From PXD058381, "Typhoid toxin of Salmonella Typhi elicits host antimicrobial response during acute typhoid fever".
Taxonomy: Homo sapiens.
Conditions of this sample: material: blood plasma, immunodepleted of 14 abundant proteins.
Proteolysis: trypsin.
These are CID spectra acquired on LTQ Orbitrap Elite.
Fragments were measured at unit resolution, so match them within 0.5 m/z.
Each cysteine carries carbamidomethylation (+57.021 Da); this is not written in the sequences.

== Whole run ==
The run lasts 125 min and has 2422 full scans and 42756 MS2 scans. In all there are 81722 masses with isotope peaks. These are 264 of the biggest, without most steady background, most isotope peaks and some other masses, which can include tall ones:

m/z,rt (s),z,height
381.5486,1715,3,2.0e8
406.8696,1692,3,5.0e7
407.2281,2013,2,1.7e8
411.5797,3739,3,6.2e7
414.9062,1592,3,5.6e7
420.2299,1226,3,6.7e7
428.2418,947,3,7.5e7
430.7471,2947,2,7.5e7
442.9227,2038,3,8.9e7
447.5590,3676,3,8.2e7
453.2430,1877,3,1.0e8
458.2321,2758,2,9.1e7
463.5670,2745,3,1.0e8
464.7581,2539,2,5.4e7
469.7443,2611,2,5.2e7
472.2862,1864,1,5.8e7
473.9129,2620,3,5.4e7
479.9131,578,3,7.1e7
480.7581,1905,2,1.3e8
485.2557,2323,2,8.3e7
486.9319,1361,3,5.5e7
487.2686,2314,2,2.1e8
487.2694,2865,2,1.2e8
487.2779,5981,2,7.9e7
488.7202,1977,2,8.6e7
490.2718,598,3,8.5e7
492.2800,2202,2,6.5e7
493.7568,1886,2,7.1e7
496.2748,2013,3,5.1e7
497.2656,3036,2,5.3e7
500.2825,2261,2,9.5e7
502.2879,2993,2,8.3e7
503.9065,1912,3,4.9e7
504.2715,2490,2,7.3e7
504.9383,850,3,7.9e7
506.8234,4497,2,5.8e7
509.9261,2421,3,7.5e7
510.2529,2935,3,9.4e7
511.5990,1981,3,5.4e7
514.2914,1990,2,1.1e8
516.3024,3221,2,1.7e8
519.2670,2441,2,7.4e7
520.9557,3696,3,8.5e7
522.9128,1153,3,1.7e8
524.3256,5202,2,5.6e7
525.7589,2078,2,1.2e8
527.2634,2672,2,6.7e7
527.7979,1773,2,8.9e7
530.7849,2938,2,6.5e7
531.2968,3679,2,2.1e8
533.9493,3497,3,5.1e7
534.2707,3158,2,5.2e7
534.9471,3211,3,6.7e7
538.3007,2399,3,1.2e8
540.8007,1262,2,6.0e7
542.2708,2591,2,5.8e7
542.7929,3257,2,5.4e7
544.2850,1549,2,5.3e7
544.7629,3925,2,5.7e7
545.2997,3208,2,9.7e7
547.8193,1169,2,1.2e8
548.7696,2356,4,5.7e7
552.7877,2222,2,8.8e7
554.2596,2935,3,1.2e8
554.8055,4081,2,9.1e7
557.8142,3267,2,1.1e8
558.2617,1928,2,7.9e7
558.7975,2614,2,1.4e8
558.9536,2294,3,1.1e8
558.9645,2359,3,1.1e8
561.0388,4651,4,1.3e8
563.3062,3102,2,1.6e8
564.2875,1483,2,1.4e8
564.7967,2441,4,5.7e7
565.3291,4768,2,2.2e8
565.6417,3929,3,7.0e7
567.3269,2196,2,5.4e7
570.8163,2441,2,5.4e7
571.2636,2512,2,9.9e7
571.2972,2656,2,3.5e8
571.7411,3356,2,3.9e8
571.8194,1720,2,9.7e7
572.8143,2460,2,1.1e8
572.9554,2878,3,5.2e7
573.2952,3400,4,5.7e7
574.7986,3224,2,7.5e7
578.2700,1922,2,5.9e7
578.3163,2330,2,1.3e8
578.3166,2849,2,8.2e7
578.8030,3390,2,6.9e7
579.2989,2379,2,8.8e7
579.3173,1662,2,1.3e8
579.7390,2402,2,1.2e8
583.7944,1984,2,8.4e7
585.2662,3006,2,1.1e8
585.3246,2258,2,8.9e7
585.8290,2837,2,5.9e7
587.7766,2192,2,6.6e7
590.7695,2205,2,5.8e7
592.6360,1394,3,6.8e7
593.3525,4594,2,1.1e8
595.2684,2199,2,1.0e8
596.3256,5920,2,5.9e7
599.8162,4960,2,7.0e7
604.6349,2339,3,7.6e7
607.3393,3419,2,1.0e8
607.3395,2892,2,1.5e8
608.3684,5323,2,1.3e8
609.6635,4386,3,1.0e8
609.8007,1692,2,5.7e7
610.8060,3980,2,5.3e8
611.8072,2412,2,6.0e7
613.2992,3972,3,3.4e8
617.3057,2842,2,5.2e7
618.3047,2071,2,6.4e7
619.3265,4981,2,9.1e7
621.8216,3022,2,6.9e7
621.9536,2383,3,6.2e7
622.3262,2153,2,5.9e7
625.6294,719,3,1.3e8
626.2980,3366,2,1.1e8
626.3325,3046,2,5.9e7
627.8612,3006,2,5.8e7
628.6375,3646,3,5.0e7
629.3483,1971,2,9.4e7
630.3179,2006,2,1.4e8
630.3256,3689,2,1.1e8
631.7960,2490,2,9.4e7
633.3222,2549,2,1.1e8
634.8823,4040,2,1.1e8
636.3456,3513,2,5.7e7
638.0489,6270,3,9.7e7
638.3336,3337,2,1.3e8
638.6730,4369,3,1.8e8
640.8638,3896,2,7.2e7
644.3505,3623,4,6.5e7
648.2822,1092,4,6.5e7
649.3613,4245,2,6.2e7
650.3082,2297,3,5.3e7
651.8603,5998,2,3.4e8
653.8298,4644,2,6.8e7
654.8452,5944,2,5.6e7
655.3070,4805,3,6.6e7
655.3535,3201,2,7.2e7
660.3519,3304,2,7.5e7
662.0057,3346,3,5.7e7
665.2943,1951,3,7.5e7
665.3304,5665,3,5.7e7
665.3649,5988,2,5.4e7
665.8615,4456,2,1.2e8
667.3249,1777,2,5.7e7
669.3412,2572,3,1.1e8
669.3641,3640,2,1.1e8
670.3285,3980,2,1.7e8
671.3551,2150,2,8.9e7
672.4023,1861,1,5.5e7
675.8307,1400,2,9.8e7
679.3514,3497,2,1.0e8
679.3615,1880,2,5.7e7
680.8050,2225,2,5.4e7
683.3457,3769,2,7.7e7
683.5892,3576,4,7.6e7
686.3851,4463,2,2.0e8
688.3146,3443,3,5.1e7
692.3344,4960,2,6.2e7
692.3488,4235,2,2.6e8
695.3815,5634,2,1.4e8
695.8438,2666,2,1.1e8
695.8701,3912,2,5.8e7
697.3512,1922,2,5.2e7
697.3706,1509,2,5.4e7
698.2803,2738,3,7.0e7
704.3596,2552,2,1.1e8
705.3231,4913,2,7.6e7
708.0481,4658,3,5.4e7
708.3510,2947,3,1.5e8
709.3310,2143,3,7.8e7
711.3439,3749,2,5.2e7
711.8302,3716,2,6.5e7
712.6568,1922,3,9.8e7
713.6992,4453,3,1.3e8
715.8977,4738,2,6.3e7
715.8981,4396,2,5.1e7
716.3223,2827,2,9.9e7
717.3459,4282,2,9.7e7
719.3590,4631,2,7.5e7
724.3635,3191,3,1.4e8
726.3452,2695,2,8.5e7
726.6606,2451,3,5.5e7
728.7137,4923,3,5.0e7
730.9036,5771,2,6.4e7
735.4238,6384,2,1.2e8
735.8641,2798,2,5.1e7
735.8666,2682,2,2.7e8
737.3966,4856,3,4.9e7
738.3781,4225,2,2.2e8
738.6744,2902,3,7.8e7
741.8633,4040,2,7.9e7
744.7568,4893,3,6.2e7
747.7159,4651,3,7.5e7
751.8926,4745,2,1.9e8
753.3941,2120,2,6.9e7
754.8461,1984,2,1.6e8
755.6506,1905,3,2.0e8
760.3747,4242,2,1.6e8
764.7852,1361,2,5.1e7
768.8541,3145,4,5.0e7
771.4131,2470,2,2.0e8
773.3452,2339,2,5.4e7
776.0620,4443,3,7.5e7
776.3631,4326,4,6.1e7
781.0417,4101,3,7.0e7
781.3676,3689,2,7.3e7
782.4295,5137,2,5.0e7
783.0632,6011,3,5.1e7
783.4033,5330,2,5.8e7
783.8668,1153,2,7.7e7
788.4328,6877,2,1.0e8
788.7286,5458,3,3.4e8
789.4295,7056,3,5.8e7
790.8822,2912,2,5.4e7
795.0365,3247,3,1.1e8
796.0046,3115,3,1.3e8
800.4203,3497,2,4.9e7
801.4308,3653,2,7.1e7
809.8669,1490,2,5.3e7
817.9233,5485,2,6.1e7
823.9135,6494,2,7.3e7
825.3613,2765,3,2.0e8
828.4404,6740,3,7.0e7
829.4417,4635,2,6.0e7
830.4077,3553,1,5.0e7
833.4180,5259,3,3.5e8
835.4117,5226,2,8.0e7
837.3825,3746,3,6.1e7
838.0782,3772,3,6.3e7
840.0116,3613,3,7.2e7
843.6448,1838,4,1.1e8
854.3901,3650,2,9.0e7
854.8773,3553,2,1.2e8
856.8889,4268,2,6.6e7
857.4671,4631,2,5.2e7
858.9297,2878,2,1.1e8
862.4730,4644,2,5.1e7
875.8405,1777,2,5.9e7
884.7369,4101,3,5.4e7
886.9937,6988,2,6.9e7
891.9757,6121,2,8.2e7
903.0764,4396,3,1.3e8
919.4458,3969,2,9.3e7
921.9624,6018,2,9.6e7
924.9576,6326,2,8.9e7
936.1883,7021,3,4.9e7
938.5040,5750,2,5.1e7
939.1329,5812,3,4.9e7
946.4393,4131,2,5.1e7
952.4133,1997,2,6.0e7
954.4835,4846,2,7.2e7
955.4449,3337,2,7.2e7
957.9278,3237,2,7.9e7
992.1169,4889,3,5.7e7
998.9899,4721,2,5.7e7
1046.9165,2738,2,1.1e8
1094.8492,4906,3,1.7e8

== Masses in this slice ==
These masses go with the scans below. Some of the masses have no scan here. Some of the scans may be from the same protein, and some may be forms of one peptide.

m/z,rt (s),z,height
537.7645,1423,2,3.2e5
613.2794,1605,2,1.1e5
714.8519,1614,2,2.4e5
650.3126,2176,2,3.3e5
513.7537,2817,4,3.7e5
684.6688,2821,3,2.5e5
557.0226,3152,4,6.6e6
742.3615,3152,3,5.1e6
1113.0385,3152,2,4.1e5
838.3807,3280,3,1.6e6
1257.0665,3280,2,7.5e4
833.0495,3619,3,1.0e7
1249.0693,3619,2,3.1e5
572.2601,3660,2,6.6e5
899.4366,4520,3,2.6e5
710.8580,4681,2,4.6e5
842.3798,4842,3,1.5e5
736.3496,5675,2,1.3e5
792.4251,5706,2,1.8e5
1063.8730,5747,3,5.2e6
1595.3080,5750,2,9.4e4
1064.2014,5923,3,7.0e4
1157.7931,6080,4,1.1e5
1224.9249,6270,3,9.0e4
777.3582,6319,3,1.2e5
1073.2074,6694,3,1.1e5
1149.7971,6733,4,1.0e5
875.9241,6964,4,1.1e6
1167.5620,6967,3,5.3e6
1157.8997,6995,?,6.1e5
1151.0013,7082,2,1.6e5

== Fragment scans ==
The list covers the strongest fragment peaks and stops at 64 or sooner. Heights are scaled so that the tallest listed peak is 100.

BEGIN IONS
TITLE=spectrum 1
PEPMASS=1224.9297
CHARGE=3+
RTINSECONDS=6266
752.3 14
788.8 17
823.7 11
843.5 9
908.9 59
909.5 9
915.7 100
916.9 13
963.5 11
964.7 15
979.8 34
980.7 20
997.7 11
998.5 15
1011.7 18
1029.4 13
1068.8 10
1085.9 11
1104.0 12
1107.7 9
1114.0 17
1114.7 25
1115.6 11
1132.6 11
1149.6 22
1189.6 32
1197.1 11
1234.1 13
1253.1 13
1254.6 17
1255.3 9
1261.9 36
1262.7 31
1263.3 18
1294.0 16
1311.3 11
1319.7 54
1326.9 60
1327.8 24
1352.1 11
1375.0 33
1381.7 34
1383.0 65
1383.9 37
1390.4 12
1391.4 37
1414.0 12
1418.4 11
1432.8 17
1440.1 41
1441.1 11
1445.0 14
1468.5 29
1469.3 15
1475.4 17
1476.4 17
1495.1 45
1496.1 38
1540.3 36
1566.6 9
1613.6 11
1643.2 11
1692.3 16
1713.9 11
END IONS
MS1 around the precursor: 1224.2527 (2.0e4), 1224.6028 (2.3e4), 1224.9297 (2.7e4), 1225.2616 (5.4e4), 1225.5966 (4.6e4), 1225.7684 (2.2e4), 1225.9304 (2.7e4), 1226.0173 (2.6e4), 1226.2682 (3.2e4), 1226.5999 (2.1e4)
Identified fragments:
- b10, 1149.6
- y24²⁺, 1391.4
- y26²⁺, 1476.4
- y29²⁺, 1643.2
- y30²⁺, 1692.3
- b16, 1713.9
Peptide matches:
1. ECVGFEAVQEVPVGLVQPASATLYDYYNP[Oxidation]ERR | 25%
2. ECVGFEAVQEVPVGLVQP[Oxidation]ASATLYDYYNPERR | 5%
Localization is not certain.
Source protein: Complement C4-A (C4A, P0C0L4) (or a close relative), if the peptide is right

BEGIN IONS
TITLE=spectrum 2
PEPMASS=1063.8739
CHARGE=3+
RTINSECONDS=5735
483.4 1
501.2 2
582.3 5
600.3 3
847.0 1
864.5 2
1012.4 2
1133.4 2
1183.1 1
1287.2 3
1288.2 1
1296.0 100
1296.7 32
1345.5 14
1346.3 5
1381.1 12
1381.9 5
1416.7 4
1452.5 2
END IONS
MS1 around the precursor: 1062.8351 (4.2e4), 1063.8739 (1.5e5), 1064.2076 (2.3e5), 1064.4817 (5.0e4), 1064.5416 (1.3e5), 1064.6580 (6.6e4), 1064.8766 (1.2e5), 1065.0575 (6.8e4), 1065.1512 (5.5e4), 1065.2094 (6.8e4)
Identified fragments:
- b6, 501.2
- b7-H2O, 582.3
- b7, 600.3
- y22³⁺, 864.5
- y17²⁺, 1012.4
- y19²⁺, 1133.4
- y22²⁺, 1296.0
- y23²⁺, 1345.5
- y24²⁺, 1381.1
- y25²⁺, 1416.7
Peptide matches:
1. GTEAAAVPEVELSDQPENTFLHPIIQIDR | 90%
Source protein: Thyroxine-binding globulin (SERPINA7, P05543)

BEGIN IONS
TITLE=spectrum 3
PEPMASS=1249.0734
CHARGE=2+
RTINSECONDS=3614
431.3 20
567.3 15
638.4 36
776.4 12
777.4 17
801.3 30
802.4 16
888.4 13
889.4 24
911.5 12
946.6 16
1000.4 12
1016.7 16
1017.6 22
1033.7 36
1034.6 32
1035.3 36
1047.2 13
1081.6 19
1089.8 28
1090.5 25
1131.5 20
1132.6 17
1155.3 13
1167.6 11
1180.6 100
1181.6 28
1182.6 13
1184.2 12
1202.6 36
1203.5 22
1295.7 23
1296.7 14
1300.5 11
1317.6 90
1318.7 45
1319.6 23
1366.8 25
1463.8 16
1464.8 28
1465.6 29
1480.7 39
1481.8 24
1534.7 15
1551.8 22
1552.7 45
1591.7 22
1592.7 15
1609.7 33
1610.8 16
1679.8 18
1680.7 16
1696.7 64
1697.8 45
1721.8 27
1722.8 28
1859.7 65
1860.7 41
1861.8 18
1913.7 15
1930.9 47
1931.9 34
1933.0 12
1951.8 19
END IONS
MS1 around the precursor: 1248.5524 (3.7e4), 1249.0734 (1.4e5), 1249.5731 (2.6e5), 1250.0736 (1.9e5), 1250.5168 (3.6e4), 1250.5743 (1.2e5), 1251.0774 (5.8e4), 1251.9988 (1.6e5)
Identified fragments:
- y4, 431.3
- b5, 567.3
- b6, 638.4
- y7, 776.4
- b7, 801.3
- b7 13C, 802.4
- b8, 888.4
- y8, 889.4
- y9, 946.6
- b9-NH3, 1000.4
- b9, 1017.6
- y10, 1033.7
- b10, 1131.5
- b10 13C, 1132.6
- y21²⁺, 1155.3
- y11, 1180.6
- y11 13C, 1181.6
- b11, 1202.6
- b11 13C, 1203.5
- y12, 1295.7
- y12 13C, 1296.7
- b12-NH3, 1300.5
- b12, 1317.6
- b12 13C, 1318.7
- y13, 1366.8
- y14-NH3, 1463.8
- b13, 1464.8
- b13 13C, 1465.6
- y14, 1480.7
- y14 13C, 1481.8
- b14-NH3, 1534.7
- b14, 1551.8
- b15-NH3, 1591.7
- b15-NH3 13C, 1592.7
- y15, 1609.7
- y15 13C, 1610.8
- y16-NH3, 1679.8
- y16-NH3 13C, 1680.7
- y16, 1696.7
- y16 13C, 1697.8
- b16, 1721.8
- b16 13C, 1722.8
- y17, 1859.7
- y17 13C, 1860.7
- y18, 1930.9
- y18 13C, 1931.9
- b18, 1951.8
Peptide matches:
1. MGIQHAYSENADFSGLTEDNGLK | 99%
Source protein: Thyroxine-binding globulin (SERPINA7, P05543)

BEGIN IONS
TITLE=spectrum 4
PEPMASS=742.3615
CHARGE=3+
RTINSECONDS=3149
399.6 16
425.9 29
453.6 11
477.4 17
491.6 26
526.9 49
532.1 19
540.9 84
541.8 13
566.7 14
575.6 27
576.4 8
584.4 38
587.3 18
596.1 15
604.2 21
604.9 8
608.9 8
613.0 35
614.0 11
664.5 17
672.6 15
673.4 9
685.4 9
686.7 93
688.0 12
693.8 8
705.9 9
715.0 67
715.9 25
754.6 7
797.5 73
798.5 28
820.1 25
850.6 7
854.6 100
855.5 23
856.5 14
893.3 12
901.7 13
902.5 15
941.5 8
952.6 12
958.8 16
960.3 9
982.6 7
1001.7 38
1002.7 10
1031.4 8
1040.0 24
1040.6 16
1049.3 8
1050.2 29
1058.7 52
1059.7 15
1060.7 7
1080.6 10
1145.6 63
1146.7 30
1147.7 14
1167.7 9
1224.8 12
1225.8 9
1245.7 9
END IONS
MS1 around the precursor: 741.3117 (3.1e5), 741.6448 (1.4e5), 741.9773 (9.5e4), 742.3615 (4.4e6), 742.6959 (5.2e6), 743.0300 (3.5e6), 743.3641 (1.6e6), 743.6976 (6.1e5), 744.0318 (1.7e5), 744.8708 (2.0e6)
Identified fragments:
- b8²⁺, 425.9
- b10²⁺, 540.9
- b11²⁺, 584.4
- y4, 587.3
- b12²⁺, 613.0
- b6, 664.5
- b13²⁺, 686.7
- b14-H2O²⁺, 705.9
- b14²⁺, 715.0
- b15-H2O²⁺, 754.6
- y6, 797.5
- y6 13C, 798.5
- b16²⁺, 820.1
- b8, 850.6
- y7, 854.6
- y7 13C, 855.5
- b17²⁺, 901.7
- b18²⁺, 958.8
- y8, 1001.7
- y8 13C, 1002.7
- b19²⁺ or y19-H2O²⁺, 1040.0
- y19²⁺, 1049.3
- y9, 1058.7
- y9 13C, 1059.7
- b10, 1080.6
- y10, 1145.6
- y10 13C, 1146.7
- b11, 1167.7
- b12, 1224.8
- b12 13C, 1225.8
Peptide matches:
1. KPDVSHGEMVSGFGPIYNYK | 99%
Source protein: C4b-binding protein alpha chain (C4BPA, P04003)

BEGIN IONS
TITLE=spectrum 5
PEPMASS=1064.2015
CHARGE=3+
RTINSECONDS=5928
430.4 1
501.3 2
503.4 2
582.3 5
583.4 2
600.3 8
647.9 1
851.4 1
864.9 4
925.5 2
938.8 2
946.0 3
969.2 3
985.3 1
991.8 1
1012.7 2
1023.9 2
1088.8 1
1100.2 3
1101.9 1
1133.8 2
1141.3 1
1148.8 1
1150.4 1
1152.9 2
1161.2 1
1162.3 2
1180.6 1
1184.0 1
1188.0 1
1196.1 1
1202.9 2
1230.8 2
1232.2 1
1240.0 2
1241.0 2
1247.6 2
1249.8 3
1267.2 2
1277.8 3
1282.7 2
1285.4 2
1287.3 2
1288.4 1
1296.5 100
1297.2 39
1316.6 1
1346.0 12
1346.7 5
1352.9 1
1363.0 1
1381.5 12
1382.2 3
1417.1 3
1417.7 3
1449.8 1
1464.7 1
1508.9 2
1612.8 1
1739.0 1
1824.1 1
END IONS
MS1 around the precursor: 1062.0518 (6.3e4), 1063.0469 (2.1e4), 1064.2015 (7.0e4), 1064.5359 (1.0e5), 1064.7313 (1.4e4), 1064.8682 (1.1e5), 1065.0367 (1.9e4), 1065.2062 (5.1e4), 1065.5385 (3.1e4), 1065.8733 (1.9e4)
Against scan 2, this peptide measures about 0.98 Da heavier. Shared peaks include scan 2's b7, y19²⁺, y23²⁺, y24²⁺ and y25²⁺.
Identified fragments:
- b7-H2O, 582.3
- b7-H2O 13C, 583.4
- b7, 600.3
- b10, 925.5
- y16²⁺, 969.2
- y19²⁺, 1133.8
- y22-H2O²⁺, 1287.3
- y22²⁺, 1296.5
- y23²⁺, 1346.0
- y24²⁺, 1381.5
- y25²⁺, 1417.1
Peptide matches:
1. GTEAAAVPEVELSDQPEN[Deamidated]TFLHPIIQIDR | 60%
2. GTEAAAVPEVELSDQ[Deamidated]PENTFLHPIIQIDR | 20%
Localization is not certain.
Source protein: Thyroxine-binding globulin (SERPINA7, P05543), if the peptide is right

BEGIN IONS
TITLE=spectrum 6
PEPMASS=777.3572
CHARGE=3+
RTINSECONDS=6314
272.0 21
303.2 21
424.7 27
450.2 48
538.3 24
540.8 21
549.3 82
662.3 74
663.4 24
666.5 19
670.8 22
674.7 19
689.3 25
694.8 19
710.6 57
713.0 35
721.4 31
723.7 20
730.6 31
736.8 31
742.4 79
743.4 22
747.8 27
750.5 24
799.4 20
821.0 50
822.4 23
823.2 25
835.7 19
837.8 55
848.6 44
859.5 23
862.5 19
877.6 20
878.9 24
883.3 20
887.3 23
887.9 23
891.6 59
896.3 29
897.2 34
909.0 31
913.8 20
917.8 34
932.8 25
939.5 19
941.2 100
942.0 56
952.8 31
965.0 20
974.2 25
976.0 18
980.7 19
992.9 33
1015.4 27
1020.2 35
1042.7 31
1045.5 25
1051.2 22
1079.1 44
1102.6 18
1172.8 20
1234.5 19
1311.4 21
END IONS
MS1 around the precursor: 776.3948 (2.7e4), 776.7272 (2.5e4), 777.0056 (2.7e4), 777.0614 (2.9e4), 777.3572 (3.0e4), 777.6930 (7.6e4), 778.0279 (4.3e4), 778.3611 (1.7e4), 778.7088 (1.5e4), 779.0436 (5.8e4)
Identified fragments:
- y2, 303.2
- y6²⁺, 424.7
- y3, 450.2
- y4, 549.3
- y5, 662.3
- y5 13C, 663.4
- y6, 848.6
- b16²⁺, 891.6
- b17²⁺, 941.2
- b11, 1311.4
Peptide matches:
1. ALPVFCDM[Dioxidation]DTEGGGWLVFQR | 30%
Source protein: Ficolin-3 (FCN3, O75636), if the peptide is right

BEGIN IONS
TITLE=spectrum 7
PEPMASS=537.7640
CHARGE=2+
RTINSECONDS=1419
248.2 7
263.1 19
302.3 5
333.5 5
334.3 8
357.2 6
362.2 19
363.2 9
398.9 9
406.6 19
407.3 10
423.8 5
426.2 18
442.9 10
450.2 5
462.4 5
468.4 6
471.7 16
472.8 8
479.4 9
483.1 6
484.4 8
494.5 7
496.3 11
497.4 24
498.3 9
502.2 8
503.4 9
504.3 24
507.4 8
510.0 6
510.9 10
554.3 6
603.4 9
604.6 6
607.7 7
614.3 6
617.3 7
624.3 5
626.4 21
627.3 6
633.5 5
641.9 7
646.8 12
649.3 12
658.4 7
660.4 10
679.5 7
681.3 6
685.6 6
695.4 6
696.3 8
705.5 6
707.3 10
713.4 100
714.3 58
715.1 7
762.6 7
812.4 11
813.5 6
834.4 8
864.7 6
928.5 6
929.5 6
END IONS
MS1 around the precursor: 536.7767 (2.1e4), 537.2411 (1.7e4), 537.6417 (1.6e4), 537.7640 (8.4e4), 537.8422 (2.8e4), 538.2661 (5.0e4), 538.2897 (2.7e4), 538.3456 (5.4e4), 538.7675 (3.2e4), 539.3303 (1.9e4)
Identified fragments:
- b2, 263.1
- y7²⁺, 357.2
- b3, 362.2
- y8²⁺, 406.6
- y4, 426.2
- y5, 497.4
- y5 13C, 498.3
- y6, 626.4
- y6 13C, 627.3
- b6, 649.3
- y7-H2O, 695.4
- y7-NH3, 696.3
- y7, 713.4
- y7 13C, 714.3
- y8, 812.4
- y8 13C, 813.5
- b9, 928.5
Peptide matches:
1. [Formyl]-YAVSEAAAHK | 85%
Source protein: Ficolin-3 (FCN3, O75636)

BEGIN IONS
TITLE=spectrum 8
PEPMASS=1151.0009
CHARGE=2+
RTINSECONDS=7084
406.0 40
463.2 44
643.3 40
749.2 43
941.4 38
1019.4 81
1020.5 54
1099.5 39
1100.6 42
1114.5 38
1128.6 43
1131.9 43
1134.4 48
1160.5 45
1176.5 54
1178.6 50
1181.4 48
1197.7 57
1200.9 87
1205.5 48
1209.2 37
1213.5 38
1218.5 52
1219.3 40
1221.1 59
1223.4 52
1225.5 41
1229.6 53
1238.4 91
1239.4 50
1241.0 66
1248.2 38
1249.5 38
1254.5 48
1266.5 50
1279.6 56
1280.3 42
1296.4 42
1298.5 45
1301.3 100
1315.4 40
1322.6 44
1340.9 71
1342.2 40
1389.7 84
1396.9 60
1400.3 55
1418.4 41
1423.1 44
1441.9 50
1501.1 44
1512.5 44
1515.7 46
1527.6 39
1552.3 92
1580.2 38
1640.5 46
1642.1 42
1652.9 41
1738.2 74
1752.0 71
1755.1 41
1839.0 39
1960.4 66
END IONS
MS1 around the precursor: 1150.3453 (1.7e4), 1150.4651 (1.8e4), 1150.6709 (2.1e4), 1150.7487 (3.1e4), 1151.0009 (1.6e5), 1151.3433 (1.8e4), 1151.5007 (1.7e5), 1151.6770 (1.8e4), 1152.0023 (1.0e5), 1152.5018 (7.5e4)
Identified fragments:
- y3, 406.0
- y4, 463.2
- b6, 643.3
- y7, 749.2
- b9, 1019.4
- b9 13C, 1020.5
- b12, 1389.7
Peptide matches:
1. [Formyl]-AACAQLNDFLQEYGTQGCQV | 30%
Source protein: Complement C4-A (C4A, P0C0L4) (or a close relative), if the peptide is right

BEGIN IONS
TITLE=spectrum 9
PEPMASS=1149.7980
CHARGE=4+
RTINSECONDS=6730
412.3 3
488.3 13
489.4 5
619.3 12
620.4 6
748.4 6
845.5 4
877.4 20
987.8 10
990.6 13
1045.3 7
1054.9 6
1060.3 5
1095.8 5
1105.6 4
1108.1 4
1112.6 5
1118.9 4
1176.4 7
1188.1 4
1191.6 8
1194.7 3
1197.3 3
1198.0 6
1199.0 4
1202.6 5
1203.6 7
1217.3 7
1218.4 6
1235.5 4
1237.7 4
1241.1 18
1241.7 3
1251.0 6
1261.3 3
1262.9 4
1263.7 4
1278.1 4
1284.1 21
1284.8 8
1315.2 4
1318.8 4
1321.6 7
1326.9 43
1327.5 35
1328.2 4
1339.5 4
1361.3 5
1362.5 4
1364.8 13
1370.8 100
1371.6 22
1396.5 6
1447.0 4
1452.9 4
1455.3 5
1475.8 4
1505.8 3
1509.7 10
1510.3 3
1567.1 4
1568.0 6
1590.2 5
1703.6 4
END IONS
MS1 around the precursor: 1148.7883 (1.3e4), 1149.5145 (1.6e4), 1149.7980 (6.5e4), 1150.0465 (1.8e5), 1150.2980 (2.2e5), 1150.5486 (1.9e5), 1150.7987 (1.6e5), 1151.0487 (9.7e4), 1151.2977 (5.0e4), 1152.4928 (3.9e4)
Identified fragments:
- y4, 488.3
- y4 13C, 489.4
- y5, 619.3
- y5 13C, 620.4
- y6, 748.4
- y7, 877.4
- y8, 990.6
- y20²⁺, 1194.7
- b33³⁺, 1241.1
- y10, 1263.7
- b35³⁺, 1326.9
- b26²⁺, 1452.9
- b27²⁺, 1509.7
Peptide matches:
1. LEPGKEYLIMGLDGATYDLEGHPQYLLDSNSWIEEMPSER | 90%
Source protein: Complement C4-A (C4A, P0C0L4) (or a close relative)

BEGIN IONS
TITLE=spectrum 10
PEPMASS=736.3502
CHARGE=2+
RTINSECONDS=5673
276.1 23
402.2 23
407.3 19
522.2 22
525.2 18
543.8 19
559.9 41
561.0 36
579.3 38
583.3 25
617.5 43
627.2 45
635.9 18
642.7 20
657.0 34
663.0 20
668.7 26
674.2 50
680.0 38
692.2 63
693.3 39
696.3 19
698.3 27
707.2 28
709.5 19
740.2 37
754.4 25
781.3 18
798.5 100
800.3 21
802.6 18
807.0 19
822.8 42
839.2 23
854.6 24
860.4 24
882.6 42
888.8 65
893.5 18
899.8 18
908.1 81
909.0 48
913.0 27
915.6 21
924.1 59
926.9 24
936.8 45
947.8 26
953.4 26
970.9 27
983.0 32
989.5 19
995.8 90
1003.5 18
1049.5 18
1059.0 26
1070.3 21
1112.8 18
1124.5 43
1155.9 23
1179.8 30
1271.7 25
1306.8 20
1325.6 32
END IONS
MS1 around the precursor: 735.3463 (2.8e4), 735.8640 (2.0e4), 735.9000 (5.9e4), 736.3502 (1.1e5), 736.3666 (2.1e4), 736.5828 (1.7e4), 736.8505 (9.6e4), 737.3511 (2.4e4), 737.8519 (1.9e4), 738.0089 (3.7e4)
Identified fragments: -
Peptide matches: unidentified

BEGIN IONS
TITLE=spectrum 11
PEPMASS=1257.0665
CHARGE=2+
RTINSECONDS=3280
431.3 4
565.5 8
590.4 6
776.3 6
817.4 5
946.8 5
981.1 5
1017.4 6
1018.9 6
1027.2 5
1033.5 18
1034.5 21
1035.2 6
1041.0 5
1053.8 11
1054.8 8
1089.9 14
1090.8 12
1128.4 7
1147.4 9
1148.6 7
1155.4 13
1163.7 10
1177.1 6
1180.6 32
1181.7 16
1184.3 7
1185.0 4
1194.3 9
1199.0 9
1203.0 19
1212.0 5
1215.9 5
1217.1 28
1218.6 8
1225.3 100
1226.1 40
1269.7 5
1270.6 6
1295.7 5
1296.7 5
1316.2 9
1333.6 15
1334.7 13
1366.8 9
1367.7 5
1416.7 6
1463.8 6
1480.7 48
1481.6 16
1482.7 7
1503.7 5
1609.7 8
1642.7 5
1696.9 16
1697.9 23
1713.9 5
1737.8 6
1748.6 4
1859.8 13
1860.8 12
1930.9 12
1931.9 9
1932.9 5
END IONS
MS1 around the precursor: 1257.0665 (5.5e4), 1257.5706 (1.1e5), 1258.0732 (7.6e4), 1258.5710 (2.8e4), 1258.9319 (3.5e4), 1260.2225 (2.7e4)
Compared with scan 3, this peptide measures about 15.99 Da heavier. Shared peaks include that scan's y11, y12, y13, y15, y16, y17, y18 and y21²⁺. Shifted by that mass: scan 3's b7 to 817.4, b10 to 1147.4, b11 to 1218.6, b12 to 1333.6, b16 to 1737.8.
Identified fragments:
- y4, 431.3
- y7, 776.3
- b7, 817.4
- b9 or y10, 1033.5
- y19²⁺, 1034.5
- b10, 1147.4
- b10 13C, 1148.6
- y21²⁺, 1155.4
- y11-NH3, 1163.7
- y11, 1180.6
- y11 13C, 1181.7
- b11, 1218.6
- y12, 1295.7
- b12, 1333.6
- b12 13C, 1334.7
- y13, 1366.8
- y13 13C, 1367.7
- y14 or b13, 1480.7
- y15, 1609.7
- y16, 1696.9
- b16, 1737.8
- y17, 1859.8
- y17 13C, 1860.8
- y18, 1930.9
- y18 13C, 1931.9
Peptide matches:
1. M[Oxidation]GIQHAYSENADFSGLTEDNGLK | 99%
Source protein: Thyroxine-binding globulin (SERPINA7, P05543)

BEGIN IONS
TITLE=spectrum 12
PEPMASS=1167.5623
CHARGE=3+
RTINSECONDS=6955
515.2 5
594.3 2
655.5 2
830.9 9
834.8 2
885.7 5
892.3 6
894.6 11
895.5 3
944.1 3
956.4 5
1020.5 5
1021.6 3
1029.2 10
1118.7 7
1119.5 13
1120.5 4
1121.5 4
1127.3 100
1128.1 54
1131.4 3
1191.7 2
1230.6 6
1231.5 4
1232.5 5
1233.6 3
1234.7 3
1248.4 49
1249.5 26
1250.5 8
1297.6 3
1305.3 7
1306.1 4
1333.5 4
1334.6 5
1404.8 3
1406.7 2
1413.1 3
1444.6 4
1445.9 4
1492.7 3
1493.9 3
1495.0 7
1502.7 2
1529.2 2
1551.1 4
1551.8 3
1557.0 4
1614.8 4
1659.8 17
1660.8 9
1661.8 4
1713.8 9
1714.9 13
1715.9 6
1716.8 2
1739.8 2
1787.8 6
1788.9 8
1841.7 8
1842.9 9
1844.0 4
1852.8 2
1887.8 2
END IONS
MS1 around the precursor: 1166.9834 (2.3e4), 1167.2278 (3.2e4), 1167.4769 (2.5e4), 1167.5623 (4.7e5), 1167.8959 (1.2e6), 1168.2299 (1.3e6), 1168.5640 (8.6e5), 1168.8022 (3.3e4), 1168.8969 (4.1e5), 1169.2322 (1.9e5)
Identified fragments:
- y4, 515.2
- y14²⁺, 830.9
- b8, 892.3
- y15²⁺, 894.6
- y16²⁺, 944.1
- y7, 956.4
- y18²⁺, 1029.2
- y8, 1119.5
- y8 13C, 1120.5
- y20²⁺, 1127.3
- b10-H2O, 1131.4
- y9, 1232.5
- y9 13C, 1233.6
- b11, 1248.4
- b11 13C, 1249.5
- y23²⁺, 1305.3
- y10, 1333.5
- b13, 1444.6
- y28²⁺, 1557.0
- b15, 1614.8
- y14, 1659.8
- y14 13C, 1660.8
- b16, 1713.8
- y15, 1787.8
- y15 13C, 1788.9
- b17, 1841.7
- b17 13C, 1842.9
Peptide matches:
1. ECVGFEAVQEVPVGLVQPASATLYDYYNPER | 90%
Source protein: Complement C4-A (C4A, P0C0L4) (or a close relative)

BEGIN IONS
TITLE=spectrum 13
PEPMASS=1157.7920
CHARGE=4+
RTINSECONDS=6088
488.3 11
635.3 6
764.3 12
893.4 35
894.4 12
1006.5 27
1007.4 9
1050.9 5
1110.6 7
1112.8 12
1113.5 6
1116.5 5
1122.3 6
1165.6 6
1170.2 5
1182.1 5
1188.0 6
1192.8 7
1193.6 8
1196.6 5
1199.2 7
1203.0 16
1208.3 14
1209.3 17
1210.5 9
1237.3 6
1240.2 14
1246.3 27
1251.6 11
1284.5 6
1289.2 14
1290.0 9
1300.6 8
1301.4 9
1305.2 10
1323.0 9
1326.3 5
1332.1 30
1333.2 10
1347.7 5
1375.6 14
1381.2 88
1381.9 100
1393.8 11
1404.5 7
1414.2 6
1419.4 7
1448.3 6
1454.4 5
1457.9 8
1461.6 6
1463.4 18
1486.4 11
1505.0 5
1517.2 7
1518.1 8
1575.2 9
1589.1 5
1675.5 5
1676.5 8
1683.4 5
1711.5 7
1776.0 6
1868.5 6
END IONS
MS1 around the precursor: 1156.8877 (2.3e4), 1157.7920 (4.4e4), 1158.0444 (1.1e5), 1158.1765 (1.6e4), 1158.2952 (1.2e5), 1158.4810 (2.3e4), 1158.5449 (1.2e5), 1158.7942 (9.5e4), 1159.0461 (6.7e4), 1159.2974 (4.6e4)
Identified fragments:
- y4, 488.3
- y5, 635.3
- y6, 764.3
- y7, 893.4
- y7 13C, 894.4
- y8, 1006.5
- y8 13C, 1007.4
- b20²⁺, 1112.8
- y20-H2O²⁺, 1193.6
- y20²⁺, 1203.0
- b32³⁺, 1208.3
- b33³⁺, 1246.3
- b34³⁺, 1289.2
- b24²⁺, 1323.0
- b35³⁺, 1332.1
- y23²⁺, 1381.2
- y11, 1393.8
- b27²⁺, 1517.2
- b28²⁺, 1575.2
- b30²⁺, 1675.5
- b33²⁺, 1868.5
Peptide matches:
1. LEPGKEYLIM[Oxidation]GLDGATYDLEGHPQYLLDSNSWIEEM[Oxidation]PSER | 90%
Source protein: Complement C4-A (C4A, P0C0L4) (or a close relative)

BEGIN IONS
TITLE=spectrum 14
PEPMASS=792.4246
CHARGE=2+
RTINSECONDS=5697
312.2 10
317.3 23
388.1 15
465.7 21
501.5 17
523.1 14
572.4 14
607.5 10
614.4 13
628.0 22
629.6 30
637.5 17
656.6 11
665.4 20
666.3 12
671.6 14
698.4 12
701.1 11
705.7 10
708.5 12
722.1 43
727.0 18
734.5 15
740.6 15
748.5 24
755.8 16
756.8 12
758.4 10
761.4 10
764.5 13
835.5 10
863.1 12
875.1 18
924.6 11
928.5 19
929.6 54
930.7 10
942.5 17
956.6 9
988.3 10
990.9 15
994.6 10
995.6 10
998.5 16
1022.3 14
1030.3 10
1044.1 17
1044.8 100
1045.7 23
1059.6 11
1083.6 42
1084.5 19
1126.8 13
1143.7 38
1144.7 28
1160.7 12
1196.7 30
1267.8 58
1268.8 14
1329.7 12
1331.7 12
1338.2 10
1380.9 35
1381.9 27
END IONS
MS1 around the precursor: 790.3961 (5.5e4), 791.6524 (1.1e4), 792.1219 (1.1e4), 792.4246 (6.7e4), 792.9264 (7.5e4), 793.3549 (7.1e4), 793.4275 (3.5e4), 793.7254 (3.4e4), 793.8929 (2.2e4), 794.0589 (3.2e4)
Identified fragments:
- b3, 312.2
- y3, 317.3
- y5, 501.5
- y9²⁺, 523.1
- y10²⁺, 572.4
- y6, 629.6
- b6-H2O, 637.5
- y13²⁺, 722.1
- a7, 764.5
- y8, 929.6
- y8 13C, 930.7
- y9, 1044.8
- y9 13C, 1045.7
- b9, 1083.6
- b9 13C, 1084.5
- y10, 1143.7
- y10 13C, 1144.7
- b10, 1196.7
- b11, 1267.8
- b11 13C, 1268.8
- y12, 1329.7
- b12, 1380.9
- b12 13C, 1381.9
Peptide matches:
1. [Formyl]-LLGEVDHYQLALGK | 85%
Source protein: Ficolin-3 (FCN3, O75636)

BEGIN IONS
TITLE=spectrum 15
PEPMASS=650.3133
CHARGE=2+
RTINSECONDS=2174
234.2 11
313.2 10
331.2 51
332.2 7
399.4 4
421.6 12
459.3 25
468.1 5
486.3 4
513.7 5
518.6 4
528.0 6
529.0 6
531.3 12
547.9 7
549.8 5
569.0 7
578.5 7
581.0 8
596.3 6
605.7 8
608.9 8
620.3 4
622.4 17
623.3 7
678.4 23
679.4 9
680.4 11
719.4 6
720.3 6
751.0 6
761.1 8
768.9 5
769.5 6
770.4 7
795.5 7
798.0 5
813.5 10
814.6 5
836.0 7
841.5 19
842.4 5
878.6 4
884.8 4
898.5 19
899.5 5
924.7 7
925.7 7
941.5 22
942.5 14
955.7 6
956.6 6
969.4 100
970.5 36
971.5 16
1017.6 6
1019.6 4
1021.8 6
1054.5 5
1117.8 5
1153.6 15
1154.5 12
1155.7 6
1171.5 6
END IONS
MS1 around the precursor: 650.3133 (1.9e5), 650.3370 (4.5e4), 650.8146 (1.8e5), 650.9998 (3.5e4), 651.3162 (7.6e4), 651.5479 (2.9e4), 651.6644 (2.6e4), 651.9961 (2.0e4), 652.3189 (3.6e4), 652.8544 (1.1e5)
Identified fragments:
- y2, 234.2
- y3-H2O, 313.2
- y3, 331.2
- y5, 459.3
- b4, 531.3
- y6, 622.4
- y6 13C, 623.3
- b5, 678.4
- b5 13C, 679.4
- y7, 769.5
- a6, 813.5
- b6, 841.5
- b6 13C, 842.4
- b7, 898.5
- b7 13C, 899.5
- a8, 941.5
- y9, 955.7
- b8, 969.4
- b8 13C, 970.5
- b10, 1153.6
- b10 13C, 1154.5
Peptide matches:
1. [Formyl]-RCSVFYGAPSK | 80%
2. RCS[Formyl]VFYGAPSK | 5%
Localization is not certain.
Source protein: Complement C4-A (C4A, P0C0L4) (or a close relative)

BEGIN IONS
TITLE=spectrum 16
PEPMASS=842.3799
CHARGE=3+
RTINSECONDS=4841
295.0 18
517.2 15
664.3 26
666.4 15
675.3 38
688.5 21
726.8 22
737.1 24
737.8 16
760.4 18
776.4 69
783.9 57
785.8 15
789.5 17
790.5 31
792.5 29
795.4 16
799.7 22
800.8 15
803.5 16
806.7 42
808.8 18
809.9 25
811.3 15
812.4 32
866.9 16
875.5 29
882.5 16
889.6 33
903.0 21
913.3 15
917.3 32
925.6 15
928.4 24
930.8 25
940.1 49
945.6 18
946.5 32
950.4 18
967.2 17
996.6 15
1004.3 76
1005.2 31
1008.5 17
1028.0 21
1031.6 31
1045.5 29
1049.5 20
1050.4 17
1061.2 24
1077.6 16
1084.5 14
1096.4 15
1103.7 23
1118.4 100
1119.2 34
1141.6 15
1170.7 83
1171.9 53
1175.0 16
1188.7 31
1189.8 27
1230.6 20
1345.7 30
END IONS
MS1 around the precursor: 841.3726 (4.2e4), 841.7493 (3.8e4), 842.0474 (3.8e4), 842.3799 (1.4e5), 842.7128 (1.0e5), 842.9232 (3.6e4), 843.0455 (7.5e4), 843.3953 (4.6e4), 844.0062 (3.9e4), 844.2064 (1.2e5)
Identified fragments:
- y10²⁺, 517.2
- b12-H2O²⁺, 664.3
- b6, 666.4
- y6, 675.3
- b13-H2O²⁺, 737.8
- y7, 776.4
- y22³⁺, 789.5
- b14²⁺, 790.5
- b15-H2O²⁺, 809.9
- b7-H2O, 811.3
- b16²⁺, 875.5
- y8, 889.6
- y9-H2O, 928.4
- y17²⁺, 930.8
- y9, 946.5
- b9, 1045.5
- b11, 1230.6
- b12, 1345.7
Peptide matches:
1. [Formyl]-MGIQHAYSENADFSGLTEDNGLK | 35%
Source protein: Thyroxine-binding globulin (SERPINA7, P05543), if the peptide is right

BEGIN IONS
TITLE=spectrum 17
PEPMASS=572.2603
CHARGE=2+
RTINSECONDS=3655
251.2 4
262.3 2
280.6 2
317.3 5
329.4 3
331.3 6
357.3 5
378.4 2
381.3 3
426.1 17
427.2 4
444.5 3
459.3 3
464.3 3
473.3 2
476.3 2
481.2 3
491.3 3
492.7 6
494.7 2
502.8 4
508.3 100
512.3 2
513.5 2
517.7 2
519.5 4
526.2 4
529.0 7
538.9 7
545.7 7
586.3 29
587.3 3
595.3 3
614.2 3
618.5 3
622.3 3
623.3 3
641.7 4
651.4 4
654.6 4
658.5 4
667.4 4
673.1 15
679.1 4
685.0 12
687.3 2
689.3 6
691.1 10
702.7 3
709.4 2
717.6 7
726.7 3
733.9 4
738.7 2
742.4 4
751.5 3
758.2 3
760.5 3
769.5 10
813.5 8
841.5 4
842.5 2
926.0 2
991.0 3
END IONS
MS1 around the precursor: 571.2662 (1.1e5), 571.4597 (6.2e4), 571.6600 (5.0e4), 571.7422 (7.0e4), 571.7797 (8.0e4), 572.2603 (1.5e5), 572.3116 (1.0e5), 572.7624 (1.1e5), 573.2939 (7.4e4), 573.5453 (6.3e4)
Identified fragments:
- y3, 331.3
- b3-H2O, 357.3
- y5, 459.3
- y6, 622.3
- b6, 742.4
- y7-H2O, 751.5
- y7, 769.5
- b7, 813.5
Peptide matches:
1. [Formyl]-CSVFYGAPSK | 35%
Source protein: Complement C4-A (C4A, P0C0L4) (or a close relative), if the peptide is right

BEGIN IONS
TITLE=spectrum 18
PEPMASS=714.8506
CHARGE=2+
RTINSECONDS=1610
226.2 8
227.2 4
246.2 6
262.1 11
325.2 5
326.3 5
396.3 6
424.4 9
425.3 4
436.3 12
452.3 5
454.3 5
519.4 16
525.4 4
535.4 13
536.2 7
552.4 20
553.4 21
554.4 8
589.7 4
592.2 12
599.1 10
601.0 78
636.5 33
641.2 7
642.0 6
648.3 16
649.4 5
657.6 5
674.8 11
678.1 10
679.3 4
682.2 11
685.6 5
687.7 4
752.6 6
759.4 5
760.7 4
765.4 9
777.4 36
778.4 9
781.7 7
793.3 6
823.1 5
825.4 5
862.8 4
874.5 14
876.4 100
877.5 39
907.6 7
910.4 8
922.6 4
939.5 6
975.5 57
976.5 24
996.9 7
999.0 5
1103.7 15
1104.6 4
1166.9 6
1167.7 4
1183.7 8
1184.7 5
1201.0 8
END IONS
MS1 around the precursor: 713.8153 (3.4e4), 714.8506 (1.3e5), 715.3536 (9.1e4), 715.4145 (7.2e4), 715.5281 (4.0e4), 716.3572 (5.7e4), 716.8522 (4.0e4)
Identified fragments:
- y2, 262.1
- b3, 326.3
- b4-H2O, 436.3
- b4, 454.3
- y4, 519.4
- a5, 525.4
- b5-H2O, 535.4
- y9²⁺, 552.4
- b5, 553.4
- b5 13C, 554.4
- y10²⁺, 601.0
- y11²⁺, 636.5
- y5, 648.3
- y5 13C, 649.4
- y6-H2O, 759.4
- y6, 777.4
- y6 13C, 778.4
- y7, 876.4
- y7 13C, 877.5
- b8, 910.4
- y8, 975.5
- y8 13C, 976.5
- y9, 1103.7
- y9 13C, 1104.6
- b10, 1167.7
- y10-NH3, 1183.7
- y10-NH3 13C, 1184.7
Peptide matches:
1. [Formyl]-EAPKVVEEQESR | 90%
Source protein: Complement C4-A (C4A, P0C0L4) (or a close relative)

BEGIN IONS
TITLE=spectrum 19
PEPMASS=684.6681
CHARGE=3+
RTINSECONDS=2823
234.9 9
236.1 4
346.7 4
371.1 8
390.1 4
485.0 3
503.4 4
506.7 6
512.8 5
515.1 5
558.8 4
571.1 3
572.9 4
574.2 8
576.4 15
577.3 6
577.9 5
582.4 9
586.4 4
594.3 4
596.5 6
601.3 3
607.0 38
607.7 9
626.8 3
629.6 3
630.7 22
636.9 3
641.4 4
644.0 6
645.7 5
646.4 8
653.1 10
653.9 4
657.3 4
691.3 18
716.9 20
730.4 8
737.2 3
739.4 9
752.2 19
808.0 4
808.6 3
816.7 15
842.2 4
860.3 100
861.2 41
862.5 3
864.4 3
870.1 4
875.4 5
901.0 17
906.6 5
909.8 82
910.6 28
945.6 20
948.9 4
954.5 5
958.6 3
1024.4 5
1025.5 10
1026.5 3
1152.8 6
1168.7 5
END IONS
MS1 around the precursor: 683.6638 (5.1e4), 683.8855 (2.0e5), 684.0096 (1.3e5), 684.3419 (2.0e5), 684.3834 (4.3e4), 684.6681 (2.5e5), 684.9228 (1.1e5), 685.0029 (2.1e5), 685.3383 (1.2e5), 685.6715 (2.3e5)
Identified fragments:
- b2, 234.9
- y4, 390.1
- y9²⁺, 512.8
- y5, 576.4
- y5 13C, 577.3
- y17³⁺, 607.0
- b17³⁺, 607.7
- y6, 691.3
- y14²⁺, 752.2
- y15²⁺, 816.7
- y16²⁺, 860.3
- y17²⁺, 909.8
- y9, 1024.4
Peptide matches:
1. YAVSEAAAHKYGIDWASGR | 99%
Source protein: Ficolin-3 (FCN3, O75636)

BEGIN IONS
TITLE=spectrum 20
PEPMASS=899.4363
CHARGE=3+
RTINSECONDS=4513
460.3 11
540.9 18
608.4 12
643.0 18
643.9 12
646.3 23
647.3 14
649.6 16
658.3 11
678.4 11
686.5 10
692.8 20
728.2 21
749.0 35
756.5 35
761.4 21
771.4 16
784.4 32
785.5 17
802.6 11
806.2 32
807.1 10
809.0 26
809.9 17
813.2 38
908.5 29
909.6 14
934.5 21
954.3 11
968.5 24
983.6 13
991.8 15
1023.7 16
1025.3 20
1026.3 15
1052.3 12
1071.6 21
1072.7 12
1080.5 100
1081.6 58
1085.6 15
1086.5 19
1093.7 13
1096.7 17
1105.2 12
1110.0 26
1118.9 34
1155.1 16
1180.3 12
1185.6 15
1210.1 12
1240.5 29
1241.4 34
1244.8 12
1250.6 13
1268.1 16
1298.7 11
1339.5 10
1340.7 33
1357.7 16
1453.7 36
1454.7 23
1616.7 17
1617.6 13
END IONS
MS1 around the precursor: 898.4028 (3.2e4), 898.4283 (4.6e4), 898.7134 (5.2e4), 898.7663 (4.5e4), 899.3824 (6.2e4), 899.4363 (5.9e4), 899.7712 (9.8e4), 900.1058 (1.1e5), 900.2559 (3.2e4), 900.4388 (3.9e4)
Identified fragments:
- y4, 460.3
- y6, 646.3
- y11²⁺, 649.6
- y7, 761.4
- b14²⁺, 813.2
- y8, 908.5
- y8 13C, 909.6
- b16²⁺, 968.5
- y9, 1071.6
- y9 13C, 1072.7
- b19²⁺, 1118.9
Peptide matches:
1. YVSHFETEGP[Oxidation]HVLLYFDSVPTSR | 15%
2. YVSHFETEGPH[Oxidation]VLLYFDSVPTSR | 10%
3. YVSH[Oxidation]FETEGPHVLLYFDSVPTSR | 5%
Localization is not certain.
Source protein: Complement C4-A (C4A, P0C0L4) (or a close relative), if the peptide is right

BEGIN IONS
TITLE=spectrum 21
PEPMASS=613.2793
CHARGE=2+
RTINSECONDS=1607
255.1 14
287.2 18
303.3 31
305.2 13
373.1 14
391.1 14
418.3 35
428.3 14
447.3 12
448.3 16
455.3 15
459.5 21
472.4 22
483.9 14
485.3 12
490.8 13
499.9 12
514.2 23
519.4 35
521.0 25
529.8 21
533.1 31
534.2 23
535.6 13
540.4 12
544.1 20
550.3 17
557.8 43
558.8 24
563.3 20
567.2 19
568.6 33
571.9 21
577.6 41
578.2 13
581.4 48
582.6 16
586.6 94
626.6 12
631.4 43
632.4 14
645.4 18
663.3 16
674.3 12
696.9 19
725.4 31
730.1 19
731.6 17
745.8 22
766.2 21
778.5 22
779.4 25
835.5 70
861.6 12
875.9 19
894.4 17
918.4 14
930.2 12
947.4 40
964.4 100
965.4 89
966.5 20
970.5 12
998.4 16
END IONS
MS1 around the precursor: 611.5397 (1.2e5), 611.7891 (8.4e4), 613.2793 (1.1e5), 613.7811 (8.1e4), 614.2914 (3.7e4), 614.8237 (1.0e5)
Identified fragments:
- y2, 303.3
- b3, 391.1
- y3, 418.3
- b4, 448.3
- y5, 631.4
- y5 13C, 632.4
- y6, 778.5
- y7, 835.5
- y8, 964.4
Peptide matches:
1. CTEGFNVDK[Formyl]K | 70%
2. CTEGFNVDKK[Formyl] | 20%
Localization is not certain.
Source protein: Vitronectin (VTN, P04004)

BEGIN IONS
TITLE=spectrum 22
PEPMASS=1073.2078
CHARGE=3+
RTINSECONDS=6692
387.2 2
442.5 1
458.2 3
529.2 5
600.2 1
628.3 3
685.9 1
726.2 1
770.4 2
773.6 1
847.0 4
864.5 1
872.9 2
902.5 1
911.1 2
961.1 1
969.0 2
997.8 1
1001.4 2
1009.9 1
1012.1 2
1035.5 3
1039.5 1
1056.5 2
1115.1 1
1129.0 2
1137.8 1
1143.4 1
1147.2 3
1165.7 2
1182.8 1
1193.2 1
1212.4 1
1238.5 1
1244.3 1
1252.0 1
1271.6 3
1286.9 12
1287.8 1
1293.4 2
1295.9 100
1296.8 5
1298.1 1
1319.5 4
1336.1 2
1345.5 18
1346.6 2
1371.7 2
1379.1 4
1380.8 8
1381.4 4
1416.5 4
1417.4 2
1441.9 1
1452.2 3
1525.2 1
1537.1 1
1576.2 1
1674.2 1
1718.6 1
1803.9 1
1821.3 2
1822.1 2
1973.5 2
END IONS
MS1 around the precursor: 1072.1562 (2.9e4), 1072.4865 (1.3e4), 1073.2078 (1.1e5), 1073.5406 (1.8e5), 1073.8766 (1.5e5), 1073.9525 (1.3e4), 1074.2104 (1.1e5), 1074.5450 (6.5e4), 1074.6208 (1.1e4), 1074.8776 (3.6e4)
Identified fragments:
- b5, 458.2
- b6, 529.2
- b7, 628.3
- y14²⁺, 847.0
- y22-H2O²⁺, 1286.9
- y22²⁺, 1295.9
- y23²⁺, 1345.5
- y24²⁺, 1380.8
- y25²⁺, 1416.5
- y26²⁺, 1452.2
Peptide matches:
1. [Formyl]-GTEAAAVPEVELSDQPENTFLHPIIQIDR | 35%
Source protein: Thyroxine-binding globulin (SERPINA7, P05543), if the peptide is right

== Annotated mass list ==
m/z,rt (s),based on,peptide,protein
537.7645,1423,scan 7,[Formyl]-YAVSEAAAHK,FCN3
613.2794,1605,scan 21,CTEGFNVDK[Formyl]K (site uncertain),VTN
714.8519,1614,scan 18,[Formyl]-EAPKVVEEQESR,C4A (or a close relative)
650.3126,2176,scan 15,[Formyl]-RCSVFYGAPSK (site uncertain),C4A (or a close relative)
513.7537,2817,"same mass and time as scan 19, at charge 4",YAVSEAAAHKYGIDWASGR,FCN3
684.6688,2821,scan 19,YAVSEAAAHKYGIDWASGR,FCN3
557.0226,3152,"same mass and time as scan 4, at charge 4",KPDVSHGEMVSGFGPIYNYK,C4BPA
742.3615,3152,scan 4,KPDVSHGEMVSGFGPIYNYK,C4BPA
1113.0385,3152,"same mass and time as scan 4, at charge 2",KPDVSHGEMVSGFGPIYNYK,C4BPA
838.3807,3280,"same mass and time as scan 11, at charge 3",M[Oxidation]GIQHAYSENADFSGLTEDNGLK,SERPINA7
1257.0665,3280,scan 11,M[Oxidation]GIQHAYSENADFSGLTEDNGLK,SERPINA7
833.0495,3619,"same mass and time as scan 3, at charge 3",MGIQHAYSENADFSGLTEDNGLK,SERPINA7
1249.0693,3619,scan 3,MGIQHAYSENADFSGLTEDNGLK,SERPINA7
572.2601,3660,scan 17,[Formyl]-CSVFYGAPSK (only a guess),"C4A (or a close relative), if the peptide is right"
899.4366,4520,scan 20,YVSHFETEGP[Oxidation]HVLLYFDSVPTSR (only a guess),"C4A (or a close relative), if the peptide is right"
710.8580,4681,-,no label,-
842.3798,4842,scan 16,[Formyl]-MGIQHAYSENADFSGLTEDNGLK (only a guess),"SERPINA7, if the peptide is right"
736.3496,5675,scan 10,no label,-
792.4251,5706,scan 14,[Formyl]-LLGEVDHYQLALGK,FCN3
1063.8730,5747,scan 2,GTEAAAVPEVELSDQPENTFLHPIIQIDR,SERPINA7
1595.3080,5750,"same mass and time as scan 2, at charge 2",GTEAAAVPEVELSDQPENTFLHPIIQIDR,SERPINA7
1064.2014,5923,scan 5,GTEAAAVPEVELSDQPEN[Deamidated]TFLHPIIQIDR (uncertain),"SERPINA7, if the peptide is right"
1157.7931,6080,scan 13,LEPGKEYLIM[Oxidation]GLDGATYDLEGHPQYLLDSNSWIEEM[Oxidation]PSER,C4A (or a close relative)
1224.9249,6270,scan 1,ECVGFEAVQEVPVGLVQPASATLYDYYNP[Oxidation]ERR (only a guess),"C4A (or a close relative), if the peptide is right"
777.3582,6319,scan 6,ALPVFCDM[Dioxidation]DTEGGGWLVFQR (only a guess),"FCN3, if the peptide is right"
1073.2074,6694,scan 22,[Formyl]-GTEAAAVPEVELSDQPENTFLHPIIQIDR (only a guess),"SERPINA7, if the peptide is right"
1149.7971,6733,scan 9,LEPGKEYLIMGLDGATYDLEGHPQYLLDSNSWIEEMPSER,C4A (or a close relative)
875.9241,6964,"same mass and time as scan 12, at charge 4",ECVGFEAVQEVPVGLVQPASATLYDYYNPER,C4A (or a close relative)
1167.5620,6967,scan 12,ECVGFEAVQEVPVGLVQPASATLYDYYNPER,C4A (or a close relative)
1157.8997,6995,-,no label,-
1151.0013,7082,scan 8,[Formyl]-AACAQLNDFLQEYGTQGCQV (only a guess),"C4A (or a close relative), if the peptide is right"

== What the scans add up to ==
- Scans 2, 3 and 11: 2 peptides of Thyroxine-binding globulin (SERPINA7, P05543). These scans cover residues 323-345 and 361-389 of its 415 residues. Scans 5, 16 and 22 may belong here too.
- Scans 7, 14 and 19: 3 peptides of Ficolin-3 (FCN3, O75636). These scans cover residues 200-213 and 267-285 of its 299 residues. Scan 6 may belong here too.
- Scans 9, 12, 13, 15 and 18: 4 peptides of Complement C4-A (C4A, P0C0L4). These scans cover residues 1454-1465, 1534-1575 and 1677-1716 of its 1744 residues. Each could also come from a close relative. Scans 1, 8, 17 and 20 may belong here too.